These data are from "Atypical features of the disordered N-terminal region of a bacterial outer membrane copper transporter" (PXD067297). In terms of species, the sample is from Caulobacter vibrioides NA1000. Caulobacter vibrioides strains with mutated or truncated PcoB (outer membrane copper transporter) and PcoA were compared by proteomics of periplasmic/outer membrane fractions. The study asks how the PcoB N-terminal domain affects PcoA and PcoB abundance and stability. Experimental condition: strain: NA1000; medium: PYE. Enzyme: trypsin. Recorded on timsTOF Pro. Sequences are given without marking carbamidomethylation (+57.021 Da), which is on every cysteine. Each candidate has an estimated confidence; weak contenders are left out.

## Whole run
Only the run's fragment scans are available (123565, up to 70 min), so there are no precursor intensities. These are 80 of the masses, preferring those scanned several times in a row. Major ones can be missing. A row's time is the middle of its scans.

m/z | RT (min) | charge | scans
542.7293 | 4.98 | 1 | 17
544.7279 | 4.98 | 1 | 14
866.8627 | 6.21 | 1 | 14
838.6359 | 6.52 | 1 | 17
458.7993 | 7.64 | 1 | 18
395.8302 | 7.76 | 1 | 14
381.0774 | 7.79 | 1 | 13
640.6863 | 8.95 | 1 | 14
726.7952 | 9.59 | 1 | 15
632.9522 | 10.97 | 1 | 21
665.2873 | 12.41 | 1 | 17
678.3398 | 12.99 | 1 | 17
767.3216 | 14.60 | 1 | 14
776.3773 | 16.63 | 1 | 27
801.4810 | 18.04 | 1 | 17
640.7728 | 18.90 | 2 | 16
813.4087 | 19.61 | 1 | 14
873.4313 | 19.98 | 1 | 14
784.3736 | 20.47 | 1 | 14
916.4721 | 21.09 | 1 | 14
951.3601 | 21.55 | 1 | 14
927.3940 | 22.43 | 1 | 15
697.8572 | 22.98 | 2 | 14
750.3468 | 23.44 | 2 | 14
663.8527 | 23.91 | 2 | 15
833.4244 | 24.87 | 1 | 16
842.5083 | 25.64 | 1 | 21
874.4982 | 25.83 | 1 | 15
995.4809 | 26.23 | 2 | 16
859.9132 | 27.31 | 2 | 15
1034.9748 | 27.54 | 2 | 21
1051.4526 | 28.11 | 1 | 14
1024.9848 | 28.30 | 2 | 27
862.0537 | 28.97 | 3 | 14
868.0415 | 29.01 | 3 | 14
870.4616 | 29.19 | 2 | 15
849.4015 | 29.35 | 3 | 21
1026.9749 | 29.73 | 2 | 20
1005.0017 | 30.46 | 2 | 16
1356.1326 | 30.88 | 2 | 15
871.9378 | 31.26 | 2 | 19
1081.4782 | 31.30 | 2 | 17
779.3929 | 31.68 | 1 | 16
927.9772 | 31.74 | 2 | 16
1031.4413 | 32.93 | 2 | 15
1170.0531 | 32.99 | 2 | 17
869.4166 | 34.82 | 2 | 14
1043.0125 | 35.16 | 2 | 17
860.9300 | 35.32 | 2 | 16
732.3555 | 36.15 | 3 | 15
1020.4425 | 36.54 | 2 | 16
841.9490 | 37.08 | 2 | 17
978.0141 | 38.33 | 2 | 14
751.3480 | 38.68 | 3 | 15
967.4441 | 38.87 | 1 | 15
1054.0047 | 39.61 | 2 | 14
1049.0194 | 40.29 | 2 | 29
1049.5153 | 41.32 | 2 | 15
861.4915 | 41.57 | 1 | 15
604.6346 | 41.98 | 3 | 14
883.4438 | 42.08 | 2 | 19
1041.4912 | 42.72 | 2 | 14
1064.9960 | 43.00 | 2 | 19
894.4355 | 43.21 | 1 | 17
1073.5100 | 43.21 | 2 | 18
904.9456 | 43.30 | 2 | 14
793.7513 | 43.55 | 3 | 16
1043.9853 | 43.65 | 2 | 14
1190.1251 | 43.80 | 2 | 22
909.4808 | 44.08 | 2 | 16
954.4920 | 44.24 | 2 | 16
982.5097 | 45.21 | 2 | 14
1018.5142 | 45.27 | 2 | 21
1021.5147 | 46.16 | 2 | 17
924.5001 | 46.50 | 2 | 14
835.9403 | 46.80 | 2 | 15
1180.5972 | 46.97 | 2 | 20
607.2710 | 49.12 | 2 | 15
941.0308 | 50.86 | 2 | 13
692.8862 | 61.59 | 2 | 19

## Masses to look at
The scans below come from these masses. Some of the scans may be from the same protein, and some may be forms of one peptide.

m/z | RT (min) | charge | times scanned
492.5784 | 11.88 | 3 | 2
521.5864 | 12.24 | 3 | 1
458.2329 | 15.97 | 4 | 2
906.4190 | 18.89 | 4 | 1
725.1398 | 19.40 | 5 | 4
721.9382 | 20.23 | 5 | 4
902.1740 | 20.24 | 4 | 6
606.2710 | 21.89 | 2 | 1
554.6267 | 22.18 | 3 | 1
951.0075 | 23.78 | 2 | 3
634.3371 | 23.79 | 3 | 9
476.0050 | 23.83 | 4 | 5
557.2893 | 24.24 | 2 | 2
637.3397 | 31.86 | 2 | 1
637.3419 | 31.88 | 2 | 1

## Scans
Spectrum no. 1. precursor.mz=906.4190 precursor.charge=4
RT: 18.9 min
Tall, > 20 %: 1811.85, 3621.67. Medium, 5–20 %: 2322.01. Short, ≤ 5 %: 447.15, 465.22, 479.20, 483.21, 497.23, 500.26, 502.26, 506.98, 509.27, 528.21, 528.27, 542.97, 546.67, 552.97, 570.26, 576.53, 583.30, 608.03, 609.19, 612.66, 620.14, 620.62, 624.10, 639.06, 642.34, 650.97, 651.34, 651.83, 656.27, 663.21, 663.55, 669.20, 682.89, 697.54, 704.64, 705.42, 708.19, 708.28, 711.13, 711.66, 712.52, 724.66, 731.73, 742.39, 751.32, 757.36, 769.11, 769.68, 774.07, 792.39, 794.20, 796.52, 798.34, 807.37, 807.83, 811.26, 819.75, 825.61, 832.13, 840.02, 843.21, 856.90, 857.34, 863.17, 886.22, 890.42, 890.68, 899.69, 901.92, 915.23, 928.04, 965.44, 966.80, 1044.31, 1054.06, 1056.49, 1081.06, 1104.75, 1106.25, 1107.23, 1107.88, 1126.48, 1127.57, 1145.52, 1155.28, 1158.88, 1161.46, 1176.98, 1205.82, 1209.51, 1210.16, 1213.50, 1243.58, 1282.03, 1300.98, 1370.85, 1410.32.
Interpreted peaks: none
Candidates: not identified

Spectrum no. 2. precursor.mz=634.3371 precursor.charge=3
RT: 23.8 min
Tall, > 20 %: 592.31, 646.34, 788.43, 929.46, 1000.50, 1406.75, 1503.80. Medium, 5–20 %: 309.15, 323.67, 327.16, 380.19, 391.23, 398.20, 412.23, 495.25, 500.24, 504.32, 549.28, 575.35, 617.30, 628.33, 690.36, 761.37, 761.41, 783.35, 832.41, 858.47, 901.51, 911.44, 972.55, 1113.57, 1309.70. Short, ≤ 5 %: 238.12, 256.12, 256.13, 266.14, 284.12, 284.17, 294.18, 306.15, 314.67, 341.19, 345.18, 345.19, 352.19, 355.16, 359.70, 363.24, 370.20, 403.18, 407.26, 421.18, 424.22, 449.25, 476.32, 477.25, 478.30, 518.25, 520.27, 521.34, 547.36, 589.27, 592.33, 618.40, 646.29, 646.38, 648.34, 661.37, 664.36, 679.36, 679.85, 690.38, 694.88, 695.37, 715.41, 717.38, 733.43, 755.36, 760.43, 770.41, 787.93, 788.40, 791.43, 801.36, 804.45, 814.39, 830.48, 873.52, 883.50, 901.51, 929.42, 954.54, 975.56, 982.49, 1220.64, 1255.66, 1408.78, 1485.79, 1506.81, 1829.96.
Interpreted peaks: y_2 = 284.17, y_3 = 341.19, y_4 = 412.23, y_5 = 549.28, y_6 = 646.34, y_6^2 = 323.67, y_7 = 761.37, y_8 = 832.41, y_9 = 929.46, y_10 = 1000.50, y_11 = 1113.57, y_13 = 1309.70, y_14 = 1406.75, y_15 = 1503.80, y_16^2 = 787.93, y_19 = 1829.96, b_4 = 327.16, b_5 = 398.20, b_6 = 495.25, b_7 = 592.31, b_9 = 788.43, b_10 = 901.51, b_11 = 972.55, b_14 = 1255.66, y_8-18 = 814.39, y_9-18 = 911.44, y_10-18 = 982.49, y_14-18^2 = 694.88, y_14-17^2 = 695.37, y_15-18 = 1485.79, b_4-18 = 309.15, b_5-18 = 380.19, b_6-18 = 477.25, b_9-18 = 770.41, b_10-18 = 883.50, b_11-18 = 954.54, a_9 = 760.43, a_10 = 873.52, parent-18^3 = 628.33, internal PAS-18 = 238.12, internal PAS = 256.13, internal PPV = 294.18, internal PHA = 306.15, internal APAD = 355.16, internal PPPV = 391.23, internal PPVL = 407.26, internal ADPH = 421.18, internal PASAP = 424.22, internal PPVLA = 478.30, internal PPPVL = 504.32, internal PPPVLA = 575.35
Candidates:
* APASAPPPVLAPADPHAGHK (confidence 98%)
Protein: Copper resistance protein B (CCNA_01016, A0A0H3C699)

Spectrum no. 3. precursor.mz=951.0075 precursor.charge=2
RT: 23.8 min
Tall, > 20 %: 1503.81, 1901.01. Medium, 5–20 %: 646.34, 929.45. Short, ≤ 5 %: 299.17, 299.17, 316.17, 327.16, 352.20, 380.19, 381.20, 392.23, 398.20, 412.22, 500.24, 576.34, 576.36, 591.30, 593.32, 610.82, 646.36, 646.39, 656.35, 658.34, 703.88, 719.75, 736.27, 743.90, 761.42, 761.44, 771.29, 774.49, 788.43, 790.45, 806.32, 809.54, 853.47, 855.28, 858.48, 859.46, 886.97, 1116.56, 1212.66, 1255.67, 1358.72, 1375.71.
Same neutral mass as scan 2, at another charge and at about the same time. The peaks in common include that scan's b_4, b_5, b_9, b_14, y_6, y_9 and y_15.
Interpreted peaks: y_6 = 646.34, y_9 = 929.45, y_12 = 1212.66, y_14^2 = 703.88, y_15 = 1503.81, b_4 = 327.16, b_5 = 398.20, b_9 = 788.43, b_14 = 1255.67, y_15-17^2 = 743.90, b_5-18 = 380.19, a_4 = 299.17, parent = 1901.01
Candidates:
* APASAPPPVLAPADPHAGHK (confidence 90%)
Protein: Copper resistance protein B (CCNA_01016, A0A0H3C699)

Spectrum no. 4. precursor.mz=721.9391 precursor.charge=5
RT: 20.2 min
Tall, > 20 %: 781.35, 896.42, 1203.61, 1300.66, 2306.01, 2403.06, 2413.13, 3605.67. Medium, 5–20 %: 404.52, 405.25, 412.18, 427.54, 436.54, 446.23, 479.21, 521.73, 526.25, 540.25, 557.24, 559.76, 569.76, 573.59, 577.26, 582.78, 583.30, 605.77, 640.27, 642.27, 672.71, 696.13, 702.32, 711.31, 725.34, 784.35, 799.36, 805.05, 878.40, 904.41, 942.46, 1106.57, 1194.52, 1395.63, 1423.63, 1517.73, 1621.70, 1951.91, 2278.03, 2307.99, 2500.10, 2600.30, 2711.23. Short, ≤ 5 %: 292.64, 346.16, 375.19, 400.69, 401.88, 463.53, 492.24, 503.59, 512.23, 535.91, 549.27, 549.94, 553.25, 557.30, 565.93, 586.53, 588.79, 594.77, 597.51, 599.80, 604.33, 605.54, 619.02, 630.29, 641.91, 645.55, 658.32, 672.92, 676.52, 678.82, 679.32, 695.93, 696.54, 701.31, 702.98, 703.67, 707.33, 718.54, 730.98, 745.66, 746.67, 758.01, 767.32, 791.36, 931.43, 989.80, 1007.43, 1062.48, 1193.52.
Interpreted peaks: y_3 = 375.19, y_4 = 446.23, y_5 = 583.30, y_7 = 799.36, y_8 = 896.42, y_10 = 1106.57, y_11 = 1203.61, y_11^3 = 401.88, y_12 = 1300.66, y_14^3 = 503.59, y_15^3 = 549.27, y_22 = 2413.13, y_22^3 = 805.05, b_6 = 640.27, b_7 = 711.31, b_12 = 1193.52, b_21^3 = 745.66, b_22 = 2306.01, b_23 = 2403.06, b_24 = 2500.10, y_7-18 = 781.35, y_8-18 = 878.40, b_27-17^2 = 1395.63, parent-17^5 = 718.54, parent = 3605.67, internal HHA = 346.16, internal PPPI = 405.25, internal GPEQ = 412.18, b_12 isotope = 1194.52
Candidates:
* MPGPEQAAPQADPHAGHHMHHAPPPIPTDHAAER (confidence 90%)
Protein: Copper resistance protein B (CCNA_01016, A0A0H3C699)

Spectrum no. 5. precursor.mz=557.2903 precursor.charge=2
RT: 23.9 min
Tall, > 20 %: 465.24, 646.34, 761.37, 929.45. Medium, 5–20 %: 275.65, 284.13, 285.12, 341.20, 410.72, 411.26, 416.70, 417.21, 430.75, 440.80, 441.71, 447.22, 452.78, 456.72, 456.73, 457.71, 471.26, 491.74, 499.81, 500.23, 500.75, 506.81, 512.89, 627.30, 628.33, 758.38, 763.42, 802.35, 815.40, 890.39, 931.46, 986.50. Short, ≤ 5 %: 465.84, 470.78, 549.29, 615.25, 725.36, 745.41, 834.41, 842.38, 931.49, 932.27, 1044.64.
Compared with scan 2, this peptide measures about 787.42 Da lighter. The peaks in common include scan 2's y_3, y_5, y_6, y_7 and y_9.
Interpreted peaks: y_3 = 341.20, y_5 = 549.29, y_6 = 646.34, y_7 = 761.37, y_8^2 = 416.70, y_9 = 929.45, y_9^2 = 465.24, y_10^2 = 500.75, y_9-17^2 = 456.72, y_10-18^2 = 491.74, internal PAD = 284.13
Candidates:
* LAPADPHAGHK (confidence 99%)
Protein: Copper resistance protein B (CCNA_01016, A0A0H3C699)

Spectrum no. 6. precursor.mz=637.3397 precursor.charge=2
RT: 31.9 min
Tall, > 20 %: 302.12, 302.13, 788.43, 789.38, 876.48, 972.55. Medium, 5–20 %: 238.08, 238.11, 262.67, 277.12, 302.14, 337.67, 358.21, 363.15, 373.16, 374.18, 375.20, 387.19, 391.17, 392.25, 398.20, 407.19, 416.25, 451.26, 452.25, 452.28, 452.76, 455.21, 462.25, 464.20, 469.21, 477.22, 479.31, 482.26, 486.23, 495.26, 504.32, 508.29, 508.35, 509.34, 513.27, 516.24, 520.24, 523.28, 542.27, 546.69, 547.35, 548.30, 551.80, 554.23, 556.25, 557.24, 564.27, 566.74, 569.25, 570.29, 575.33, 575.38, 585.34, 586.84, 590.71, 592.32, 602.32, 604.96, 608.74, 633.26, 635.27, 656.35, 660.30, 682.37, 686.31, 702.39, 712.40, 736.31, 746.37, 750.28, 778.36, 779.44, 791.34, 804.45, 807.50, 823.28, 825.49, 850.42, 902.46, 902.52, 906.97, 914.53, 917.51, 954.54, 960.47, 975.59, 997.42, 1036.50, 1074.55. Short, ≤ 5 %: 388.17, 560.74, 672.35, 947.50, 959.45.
Relative to scan 2, this peptide measures about 627.32 Da lighter. Recurring here: scan 2's b_5, b_6, b_7, b_9 and b_11. Moved by the same mass: that scan's y_9 to 302.13 (y_3 here), y_13 to 682.37 (y_7 here), y_14 to 779.44 (y_8 here), y_15 to 876.48 (y_9 here).
Interpreted peaks: y_3 = 302.13, y_7 = 682.37, y_8 = 779.44, y_9 = 876.48, b_5 = 398.20, b_6 = 495.26, b_7 = 592.32, b_9 = 788.43, b_11 = 972.55, b_11-18 = 954.54, internal PPPVL = 504.32
Candidates:
* APASAPPPVLAPAD (confidence 55%)
Protein: Copper resistance protein B (CCNA_01016, A0A0H3C699), if the peptide is right

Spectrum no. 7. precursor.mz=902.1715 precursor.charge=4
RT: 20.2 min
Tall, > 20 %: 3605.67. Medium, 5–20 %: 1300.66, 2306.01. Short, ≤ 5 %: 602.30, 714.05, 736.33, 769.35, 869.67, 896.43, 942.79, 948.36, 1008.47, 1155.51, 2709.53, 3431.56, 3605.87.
The same neutral mass as scan 4, at another charge and at about the same time. Shared peaks include that scan's b_22, y_8 and y_12.
Interpreted peaks: y_8 = 896.43, y_12 = 1300.66, b_22 = 2306.01, b_22^3 = 769.35, b_29^3 = 1008.47, b_33 = 3431.56, parent = 3605.67
Candidates:
* MPGPEQAAPQADPHAGHHMHHAPPPIPTDHAAER (confidence 60%)
Protein: Copper resistance protein B (CCNA_01016, A0A0H3C699), if the peptide is right

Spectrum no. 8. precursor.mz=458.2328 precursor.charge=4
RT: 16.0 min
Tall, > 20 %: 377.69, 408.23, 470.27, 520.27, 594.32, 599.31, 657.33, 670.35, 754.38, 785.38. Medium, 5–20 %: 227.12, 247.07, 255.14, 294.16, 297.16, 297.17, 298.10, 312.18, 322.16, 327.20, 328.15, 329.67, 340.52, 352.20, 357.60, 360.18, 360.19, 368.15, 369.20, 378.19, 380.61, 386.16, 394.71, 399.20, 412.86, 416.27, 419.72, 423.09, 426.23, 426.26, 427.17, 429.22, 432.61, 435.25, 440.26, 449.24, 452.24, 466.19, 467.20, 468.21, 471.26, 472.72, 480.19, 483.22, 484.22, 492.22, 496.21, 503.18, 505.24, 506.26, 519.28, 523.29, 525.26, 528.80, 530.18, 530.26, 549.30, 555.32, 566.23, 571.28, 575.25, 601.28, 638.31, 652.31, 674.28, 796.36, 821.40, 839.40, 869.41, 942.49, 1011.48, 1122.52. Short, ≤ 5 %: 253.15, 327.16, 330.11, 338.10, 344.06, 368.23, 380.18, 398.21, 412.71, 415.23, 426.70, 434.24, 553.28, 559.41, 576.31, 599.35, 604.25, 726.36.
Interpreted peaks: y_2 = 312.18, y_3 = 449.24, y_4 = 520.27, y_5 = 657.33, y_6 = 754.38, y_6^2 = 377.69, y_7 = 869.41, y_9 = 1011.48, y_9^2 = 506.26, y_11^3 = 412.86, b_5 = 426.23, b_6 = 523.29, b_7 = 594.32, y_7-17^2 = 426.70, y_10-17 = 1122.52, b_5-18 = 408.23, b_7-18 = 576.31, internal APQ = 297.16, internal SAPA = 327.16, internal QAAD = 386.16, internal HAHH = 483.22
Candidates:
* APVSAPAPQAADPHAHHR (confidence 99%)
Protein: Copper resistance protein B (CCNA_01016, A0A0H3C699)

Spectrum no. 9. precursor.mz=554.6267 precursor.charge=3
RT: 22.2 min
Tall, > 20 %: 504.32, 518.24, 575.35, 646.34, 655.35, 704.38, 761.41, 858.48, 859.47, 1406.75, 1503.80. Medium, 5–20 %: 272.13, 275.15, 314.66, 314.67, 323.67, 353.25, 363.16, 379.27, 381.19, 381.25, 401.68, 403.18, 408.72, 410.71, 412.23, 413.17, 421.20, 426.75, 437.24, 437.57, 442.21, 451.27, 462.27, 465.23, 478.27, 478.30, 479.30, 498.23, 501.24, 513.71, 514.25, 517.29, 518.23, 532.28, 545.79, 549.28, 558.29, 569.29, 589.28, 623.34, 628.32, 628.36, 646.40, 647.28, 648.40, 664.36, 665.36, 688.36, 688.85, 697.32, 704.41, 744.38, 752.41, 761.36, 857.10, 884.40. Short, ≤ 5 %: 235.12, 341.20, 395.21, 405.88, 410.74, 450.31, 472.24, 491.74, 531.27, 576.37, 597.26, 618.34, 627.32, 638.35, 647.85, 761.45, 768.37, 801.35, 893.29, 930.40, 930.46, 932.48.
Compared with scan 2, this peptide measures about 239.13 Da lighter. The peaks in common include scan 2's y_3, y_4, y_5, y_6, y_6^2, y_7, y_14 and y_15.
Interpreted peaks: y_3 = 341.20, y_4 = 412.23, y_5 = 549.28, y_5^2 = 275.15, y_6 = 646.34, y_6^2 = 323.67, y_7 = 761.36, y_7^2 = 381.19, y_9^2 = 465.23, y_13^2 = 655.35, y_14 = 1406.75, y_15 = 1503.80, y_15^2 = 752.41, y_10-18^2 = 491.74, internal PVLA = 381.25, internal PPPVL = 504.32
Candidates:
* SAPPPVLAPADPHAGHK (confidence 99%)
Protein: Copper resistance protein B (CCNA_01016, A0A0H3C699)

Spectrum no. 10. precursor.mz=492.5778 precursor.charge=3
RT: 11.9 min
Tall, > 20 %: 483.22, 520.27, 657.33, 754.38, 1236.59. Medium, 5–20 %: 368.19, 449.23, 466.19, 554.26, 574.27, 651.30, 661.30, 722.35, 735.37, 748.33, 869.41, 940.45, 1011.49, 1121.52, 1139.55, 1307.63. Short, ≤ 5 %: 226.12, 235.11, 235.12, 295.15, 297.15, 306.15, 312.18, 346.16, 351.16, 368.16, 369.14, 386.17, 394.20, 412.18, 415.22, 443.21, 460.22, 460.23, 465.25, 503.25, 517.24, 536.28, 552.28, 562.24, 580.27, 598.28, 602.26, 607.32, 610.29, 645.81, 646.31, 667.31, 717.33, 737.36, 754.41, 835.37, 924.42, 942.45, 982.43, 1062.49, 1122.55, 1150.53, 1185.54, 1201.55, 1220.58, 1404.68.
Relative to scan 8, the neutral mass is about 354.19 Da lighter. The peaks in common include that scan's y_2, y_3, y_4, y_5, y_6, y_7 and y_9.
Interpreted peaks: y_2 = 312.18, y_3 = 449.23, y_4 = 520.27, y_5 = 657.33, y_6 = 754.38, y_7 = 869.41, y_8 = 940.45, y_9 = 1011.49, y_10 = 1139.55, y_11 = 1236.59, y_12 = 1307.63, y_13 = 1404.68, b_5 = 465.25, b_6 = 536.28, b_7 = 607.32, b_8 = 722.35, b_13^2 = 651.30, y_2-17 = 295.15, y_4-17 = 503.25, y_6-17 = 737.36, y_10-18 = 1121.52, y_11-17^2 = 610.29, y_12-17^2 = 645.81, b_12-17^2 = 574.27, internal PH = 235.12, internal APQ = 297.15, internal PHA = 306.15, internal HAH = 346.16, internal APQA = 368.19, internal QAAD = 386.17, internal PHAH = 443.21, internal HAHH = 483.22, internal PHAHH = 580.27, y_12-17^2 isotope = 646.31
Candidates:
* APAPQAADPHAHHR (confidence 99%)
Protein: Copper resistance protein B (CCNA_01016, A0A0H3C699)

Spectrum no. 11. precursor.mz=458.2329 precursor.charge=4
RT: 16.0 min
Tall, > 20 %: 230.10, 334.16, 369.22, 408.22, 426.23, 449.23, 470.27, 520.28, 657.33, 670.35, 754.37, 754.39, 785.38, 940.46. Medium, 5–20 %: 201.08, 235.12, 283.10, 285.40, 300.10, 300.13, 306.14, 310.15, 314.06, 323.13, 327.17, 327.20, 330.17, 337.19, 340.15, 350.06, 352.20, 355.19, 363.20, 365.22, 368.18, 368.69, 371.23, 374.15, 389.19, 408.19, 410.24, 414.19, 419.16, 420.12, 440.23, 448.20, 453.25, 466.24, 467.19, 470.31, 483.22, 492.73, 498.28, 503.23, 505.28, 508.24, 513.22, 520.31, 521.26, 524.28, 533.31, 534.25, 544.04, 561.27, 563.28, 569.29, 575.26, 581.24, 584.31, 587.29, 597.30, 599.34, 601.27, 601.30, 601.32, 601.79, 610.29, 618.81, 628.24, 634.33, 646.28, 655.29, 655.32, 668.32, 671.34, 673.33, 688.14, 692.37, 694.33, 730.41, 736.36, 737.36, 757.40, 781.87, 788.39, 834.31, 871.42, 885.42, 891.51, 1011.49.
The same precursor as scan 8 and at about the same time. The peaks in common include that scan's b_5, y_3, y_4, y_5, y_6 and y_9.
Interpreted peaks: y_3 = 449.23, y_4 = 520.28, y_5 = 657.33, y_6 = 754.39, y_8 = 940.46, y_9 = 1011.49, y_11^2 = 618.81, y_15^2 = 781.87, b_4 = 355.19, b_5 = 426.23, y_6-17 = 737.36, y_10-18^2 = 561.27, y_11-17^2 = 610.29, y_13-17^2 = 694.33, y_17-17^2 = 871.42, b_4-18 = 337.19, b_5-18 = 408.22, b_6-18 = 505.28, internal SAPA = 327.17, internal HAHH = 483.22
Candidates:
* APVSAPAPQAADPHAHHR (confidence 99%)
Protein: Copper resistance protein B (CCNA_01016, A0A0H3C699)

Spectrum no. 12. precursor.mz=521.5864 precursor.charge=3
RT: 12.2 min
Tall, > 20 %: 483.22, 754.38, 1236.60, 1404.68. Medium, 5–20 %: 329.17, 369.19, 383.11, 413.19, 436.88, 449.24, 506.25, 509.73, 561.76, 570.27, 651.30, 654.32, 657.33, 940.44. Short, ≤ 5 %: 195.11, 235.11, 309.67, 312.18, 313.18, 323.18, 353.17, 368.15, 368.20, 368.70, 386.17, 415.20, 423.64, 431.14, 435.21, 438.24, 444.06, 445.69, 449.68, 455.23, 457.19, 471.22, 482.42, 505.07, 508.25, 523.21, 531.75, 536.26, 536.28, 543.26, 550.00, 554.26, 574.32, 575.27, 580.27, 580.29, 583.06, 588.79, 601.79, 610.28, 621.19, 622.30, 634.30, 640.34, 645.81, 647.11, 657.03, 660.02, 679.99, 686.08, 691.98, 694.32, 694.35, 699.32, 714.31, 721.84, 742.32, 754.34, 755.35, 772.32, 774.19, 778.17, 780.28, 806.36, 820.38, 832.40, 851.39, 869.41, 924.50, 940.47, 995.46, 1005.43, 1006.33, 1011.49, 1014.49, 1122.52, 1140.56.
Against scan 10, the neutral mass is about 87.03 Da heavier. Shared peaks include that scan's y_3, y_5, y_6, y_7, y_8, y_9, y_11 and y_13. Shifted by that mass: that scan's b_7 to 694.35 (b_8 here).
Interpreted peaks: y_2 = 312.18, y_3 = 449.24, y_5 = 657.33, y_5^2 = 329.17, y_6 = 754.38, y_7 = 869.41, y_7^2 = 435.21, y_8 = 940.44, y_9 = 1011.49, y_9^2 = 506.25, y_10^2 = 570.27, y_11 = 1236.60, y_12^2 = 654.32, y_13 = 1404.68, b_8 = 694.35, y_7-18 = 851.39, y_10-17 = 1122.52, y_10-17^2 = 561.76, y_11-17^2 = 610.28, y_12-17^2 = 645.81, y_13-17^2 = 694.32, internal QAAD = 386.17, internal HAHH = 483.22, internal PAPQAA = 536.28, internal PHAHH = 580.27
Candidates:
* SAPAPQAADPHAHHR (confidence 99%)
Protein: Copper resistance protein B (CCNA_01016, A0A0H3C699)

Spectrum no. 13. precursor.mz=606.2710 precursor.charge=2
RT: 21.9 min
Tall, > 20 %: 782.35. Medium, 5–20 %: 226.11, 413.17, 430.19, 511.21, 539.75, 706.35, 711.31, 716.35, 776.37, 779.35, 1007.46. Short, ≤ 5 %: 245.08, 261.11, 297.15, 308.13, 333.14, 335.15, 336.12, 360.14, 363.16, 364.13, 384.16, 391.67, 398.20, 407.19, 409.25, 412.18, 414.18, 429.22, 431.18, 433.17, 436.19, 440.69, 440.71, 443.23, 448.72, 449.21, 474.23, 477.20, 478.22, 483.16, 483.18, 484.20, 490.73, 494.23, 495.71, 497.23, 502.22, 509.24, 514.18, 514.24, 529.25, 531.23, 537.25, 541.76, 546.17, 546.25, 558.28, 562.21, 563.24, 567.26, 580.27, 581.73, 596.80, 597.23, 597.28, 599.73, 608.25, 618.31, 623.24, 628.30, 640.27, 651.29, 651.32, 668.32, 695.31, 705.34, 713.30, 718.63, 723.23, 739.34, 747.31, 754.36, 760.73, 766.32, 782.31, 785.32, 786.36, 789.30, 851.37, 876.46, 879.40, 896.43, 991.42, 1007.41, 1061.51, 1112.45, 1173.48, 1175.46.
Interpreted peaks: y_3 = 333.14, y_4 = 430.19, b_6 = 640.27, b_7 = 711.31, b_8 = 782.35, b_9 = 879.40, b_10 = 1007.46, y_4-18 = 412.18, y_4-17 = 413.17, y_5-17 = 484.20, b_6-17 = 623.24, a_8 = 754.36, internal APQ = 297.15, internal PEQAA = 497.23, internal PGPEQ = 509.24, internal PGPEQA = 580.27
Candidates:
* MPGPEQAAPQAD (confidence 80%)
Protein: Copper resistance protein B (CCNA_01016, A0A0H3C699), if the peptide is right

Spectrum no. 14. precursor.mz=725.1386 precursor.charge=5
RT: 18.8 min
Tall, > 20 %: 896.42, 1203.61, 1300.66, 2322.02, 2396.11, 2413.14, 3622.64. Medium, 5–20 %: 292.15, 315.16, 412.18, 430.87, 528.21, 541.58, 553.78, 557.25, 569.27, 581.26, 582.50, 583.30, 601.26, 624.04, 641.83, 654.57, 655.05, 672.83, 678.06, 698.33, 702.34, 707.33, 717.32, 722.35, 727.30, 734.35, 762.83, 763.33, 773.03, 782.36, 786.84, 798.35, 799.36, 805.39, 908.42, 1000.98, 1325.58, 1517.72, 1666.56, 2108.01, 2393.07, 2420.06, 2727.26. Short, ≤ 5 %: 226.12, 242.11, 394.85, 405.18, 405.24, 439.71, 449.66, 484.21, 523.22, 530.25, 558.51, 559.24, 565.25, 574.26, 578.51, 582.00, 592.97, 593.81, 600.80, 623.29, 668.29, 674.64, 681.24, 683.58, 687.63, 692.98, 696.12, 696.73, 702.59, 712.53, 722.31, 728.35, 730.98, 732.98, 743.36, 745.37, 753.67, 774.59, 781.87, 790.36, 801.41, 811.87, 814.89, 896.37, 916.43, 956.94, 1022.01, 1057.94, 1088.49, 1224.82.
Relative to scan 4, the neutral mass is about 16.00 Da heavier. Recurring here: that scan's y_5, y_7, y_8, y_11, y_12 and y_22. Shifted by that mass: scan 4's b_7 to 727.30, b_22 to 2322.02.
Interpreted peaks: y_5 = 583.30, y_5^2 = 292.15, y_6 = 698.33, y_7 = 799.36, y_8 = 896.42, y_10^2 = 553.78, y_11 = 1203.61, y_12 = 1300.66, y_16^3 = 592.97, y_19 = 2108.01, y_22 = 2413.14, y_25 = 2727.26, b_5 = 528.21, b_7 = 727.30, b_8 = 798.35, b_14^2 = 722.31, b_22 = 2322.02, y_7-17 = 782.36, y_8-18^2 = 439.71, y_12-18^2 = 641.83, y_15-17^2 = 814.89, y_22-17 = 2396.11, b_8-64 = 734.35, internal PQ = 226.12
Candidates:
* M[Oxidation]PGPEQAAPQADPHAGHHMHHAPPPIPTDHAAER (confidence 85%)
Protein: Copper resistance protein B (CCNA_01016, A0A0H3C699)

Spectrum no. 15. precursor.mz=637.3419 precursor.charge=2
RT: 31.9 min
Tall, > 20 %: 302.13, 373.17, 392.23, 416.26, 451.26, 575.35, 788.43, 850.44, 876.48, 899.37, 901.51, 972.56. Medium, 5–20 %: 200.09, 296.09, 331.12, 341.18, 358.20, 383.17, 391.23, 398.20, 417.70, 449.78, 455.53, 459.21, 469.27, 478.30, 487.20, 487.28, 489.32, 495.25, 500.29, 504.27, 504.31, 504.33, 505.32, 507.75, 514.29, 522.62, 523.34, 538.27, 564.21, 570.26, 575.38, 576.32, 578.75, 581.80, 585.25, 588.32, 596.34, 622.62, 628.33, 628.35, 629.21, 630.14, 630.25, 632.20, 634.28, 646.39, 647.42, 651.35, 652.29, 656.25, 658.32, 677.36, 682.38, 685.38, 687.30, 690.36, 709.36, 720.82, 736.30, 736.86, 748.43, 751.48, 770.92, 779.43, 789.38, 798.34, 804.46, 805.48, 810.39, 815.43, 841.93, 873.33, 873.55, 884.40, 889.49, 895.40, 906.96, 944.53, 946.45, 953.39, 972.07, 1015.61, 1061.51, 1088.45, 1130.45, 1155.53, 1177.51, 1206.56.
Relative to scan 2, the neutral mass is about 627.32 Da lighter. Shared peaks include that scan's b_5, b_6, b_9, b_10 and b_11. Moved by the same mass: scan 2's y_9 to 302.13 (y_3 here), y_10 to 373.17 (y_4 here), y_13 to 682.38 (y_7 here), y_14 to 779.43 (y_8 here), y_15 to 876.48 (y_9 here).
Interpreted peaks: y_3 = 302.13, y_4 = 373.17, y_7 = 682.38, y_8 = 779.43, y_9 = 876.48, b_5 = 398.20, b_6 = 495.25, b_9 = 788.43, b_10 = 901.51, b_11 = 972.56, parent-18^2 = 628.33, internal PPPV = 391.23, internal PPVLA = 478.30, internal PPPVLA = 575.35
Candidates:
* APASAPPPVLAPAD (confidence 85%)
Protein: Copper resistance protein B (CCNA_01016, A0A0H3C699)

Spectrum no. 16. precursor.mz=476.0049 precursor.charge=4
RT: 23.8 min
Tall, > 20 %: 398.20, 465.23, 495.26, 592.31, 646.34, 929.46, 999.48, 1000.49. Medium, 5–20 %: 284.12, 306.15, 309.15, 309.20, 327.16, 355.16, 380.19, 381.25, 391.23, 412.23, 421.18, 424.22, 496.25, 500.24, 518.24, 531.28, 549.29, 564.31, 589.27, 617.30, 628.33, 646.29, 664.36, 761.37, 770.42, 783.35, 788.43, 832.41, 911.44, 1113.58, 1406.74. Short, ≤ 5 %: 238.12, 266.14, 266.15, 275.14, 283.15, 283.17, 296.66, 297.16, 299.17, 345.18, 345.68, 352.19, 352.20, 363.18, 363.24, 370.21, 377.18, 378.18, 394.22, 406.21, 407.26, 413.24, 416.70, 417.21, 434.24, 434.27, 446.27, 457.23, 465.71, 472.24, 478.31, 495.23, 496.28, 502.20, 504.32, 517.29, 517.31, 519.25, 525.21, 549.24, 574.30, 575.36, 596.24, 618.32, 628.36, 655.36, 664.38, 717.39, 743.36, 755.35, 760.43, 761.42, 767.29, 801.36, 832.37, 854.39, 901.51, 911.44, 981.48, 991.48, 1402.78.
Same neutral mass as scan 2, at another charge and at about the same time. The peaks in common include that scan's y_5, y_6, y_7, y_8, y_9, y_10, y_11 and y_14.
Interpreted peaks: y_4 = 412.23, y_5 = 549.29, y_5^2 = 275.14, y_6 = 646.34, y_7 = 761.37, y_8 = 832.41, y_8^2 = 416.70, y_9 = 929.46, y_9^2 = 465.23, y_10 = 1000.49, y_11 = 1113.58, y_13^2 = 655.36, y_14 = 1406.74, b_4 = 327.16, b_5 = 398.20, b_6 = 495.26, b_7 = 592.31, b_9 = 788.43, b_10 = 901.51, y_4-18 = 394.22, y_7-18 = 743.36, y_9-18 = 911.44, b_4-18 = 309.15, b_5-18 = 380.19, b_7-18 = 574.30, b_9-18 = 770.42, a_4 = 299.17, a_5 = 370.21, a_7 = 564.31, a_9 = 760.43, internal PHA = 306.15, internal APAD = 355.16, internal PVLA = 381.25, internal PPPV = 391.23, internal PPVL = 407.26, internal ADPH = 421.18, internal PASAP = 424.22, internal PPPVL = 504.32, internal PADPH = 518.24, internal PPPVLA = 575.36, internal PADPHA = 589.27
Candidates:
* APASAPPPVLAPADPHAGHK (confidence 95%)
Protein: Copper resistance protein B (CCNA_01016, A0A0H3C699)

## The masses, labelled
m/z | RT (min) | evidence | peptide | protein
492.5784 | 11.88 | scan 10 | APAPQAADPHAHHR | Copper resistance protein B (A0A0H3C699)
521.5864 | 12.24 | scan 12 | SAPAPQAADPHAHHR | Copper resistance protein B (A0A0H3C699)
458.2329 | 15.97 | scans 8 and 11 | APVSAPAPQAADPHAHHR | Copper resistance protein B (A0A0H3C699)
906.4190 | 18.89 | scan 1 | unknown | -
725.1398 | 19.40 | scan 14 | M[Oxidation]PGPEQAAPQADPHAGHHMHHAPPPIPTDHAAER | Copper resistance protein B (A0A0H3C699)
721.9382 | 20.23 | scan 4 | MPGPEQAAPQADPHAGHHMHHAPPPIPTDHAAER | Copper resistance protein B (A0A0H3C699)
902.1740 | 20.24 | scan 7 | MPGPEQAAPQADPHAGHHMHHAPPPIPTDHAAER (uncertain) | Copper resistance protein B (A0A0H3C699), if the peptide is right
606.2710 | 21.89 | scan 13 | MPGPEQAAPQAD (uncertain) | Copper resistance protein B (A0A0H3C699), if the peptide is right
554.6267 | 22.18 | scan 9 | SAPPPVLAPADPHAGHK | Copper resistance protein B (A0A0H3C699)
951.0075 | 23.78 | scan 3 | APASAPPPVLAPADPHAGHK | Copper resistance protein B (A0A0H3C699)
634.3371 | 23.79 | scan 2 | APASAPPPVLAPADPHAGHK | Copper resistance protein B (A0A0H3C699)
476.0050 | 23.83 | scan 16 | APASAPPPVLAPADPHAGHK | Copper resistance protein B (A0A0H3C699)
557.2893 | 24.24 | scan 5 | LAPADPHAGHK | Copper resistance protein B (A0A0H3C699)
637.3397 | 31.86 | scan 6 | APASAPPPVLAPAD (uncertain) | Copper resistance protein B (A0A0H3C699), if the peptide is right
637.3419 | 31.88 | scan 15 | APASAPPPVLAPAD | Copper resistance protein B (A0A0H3C699)

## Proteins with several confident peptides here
- Scans 2, 3, 4, 5, 8, 9, 10, 11, 12, 14, 15 and 16: 8 peptides of Copper resistance protein B (CCNA_01016, A0A0H3C699). These scans cover residues 16-87 of its 302 residues. Scans 6, 7 and 13 may belong here too.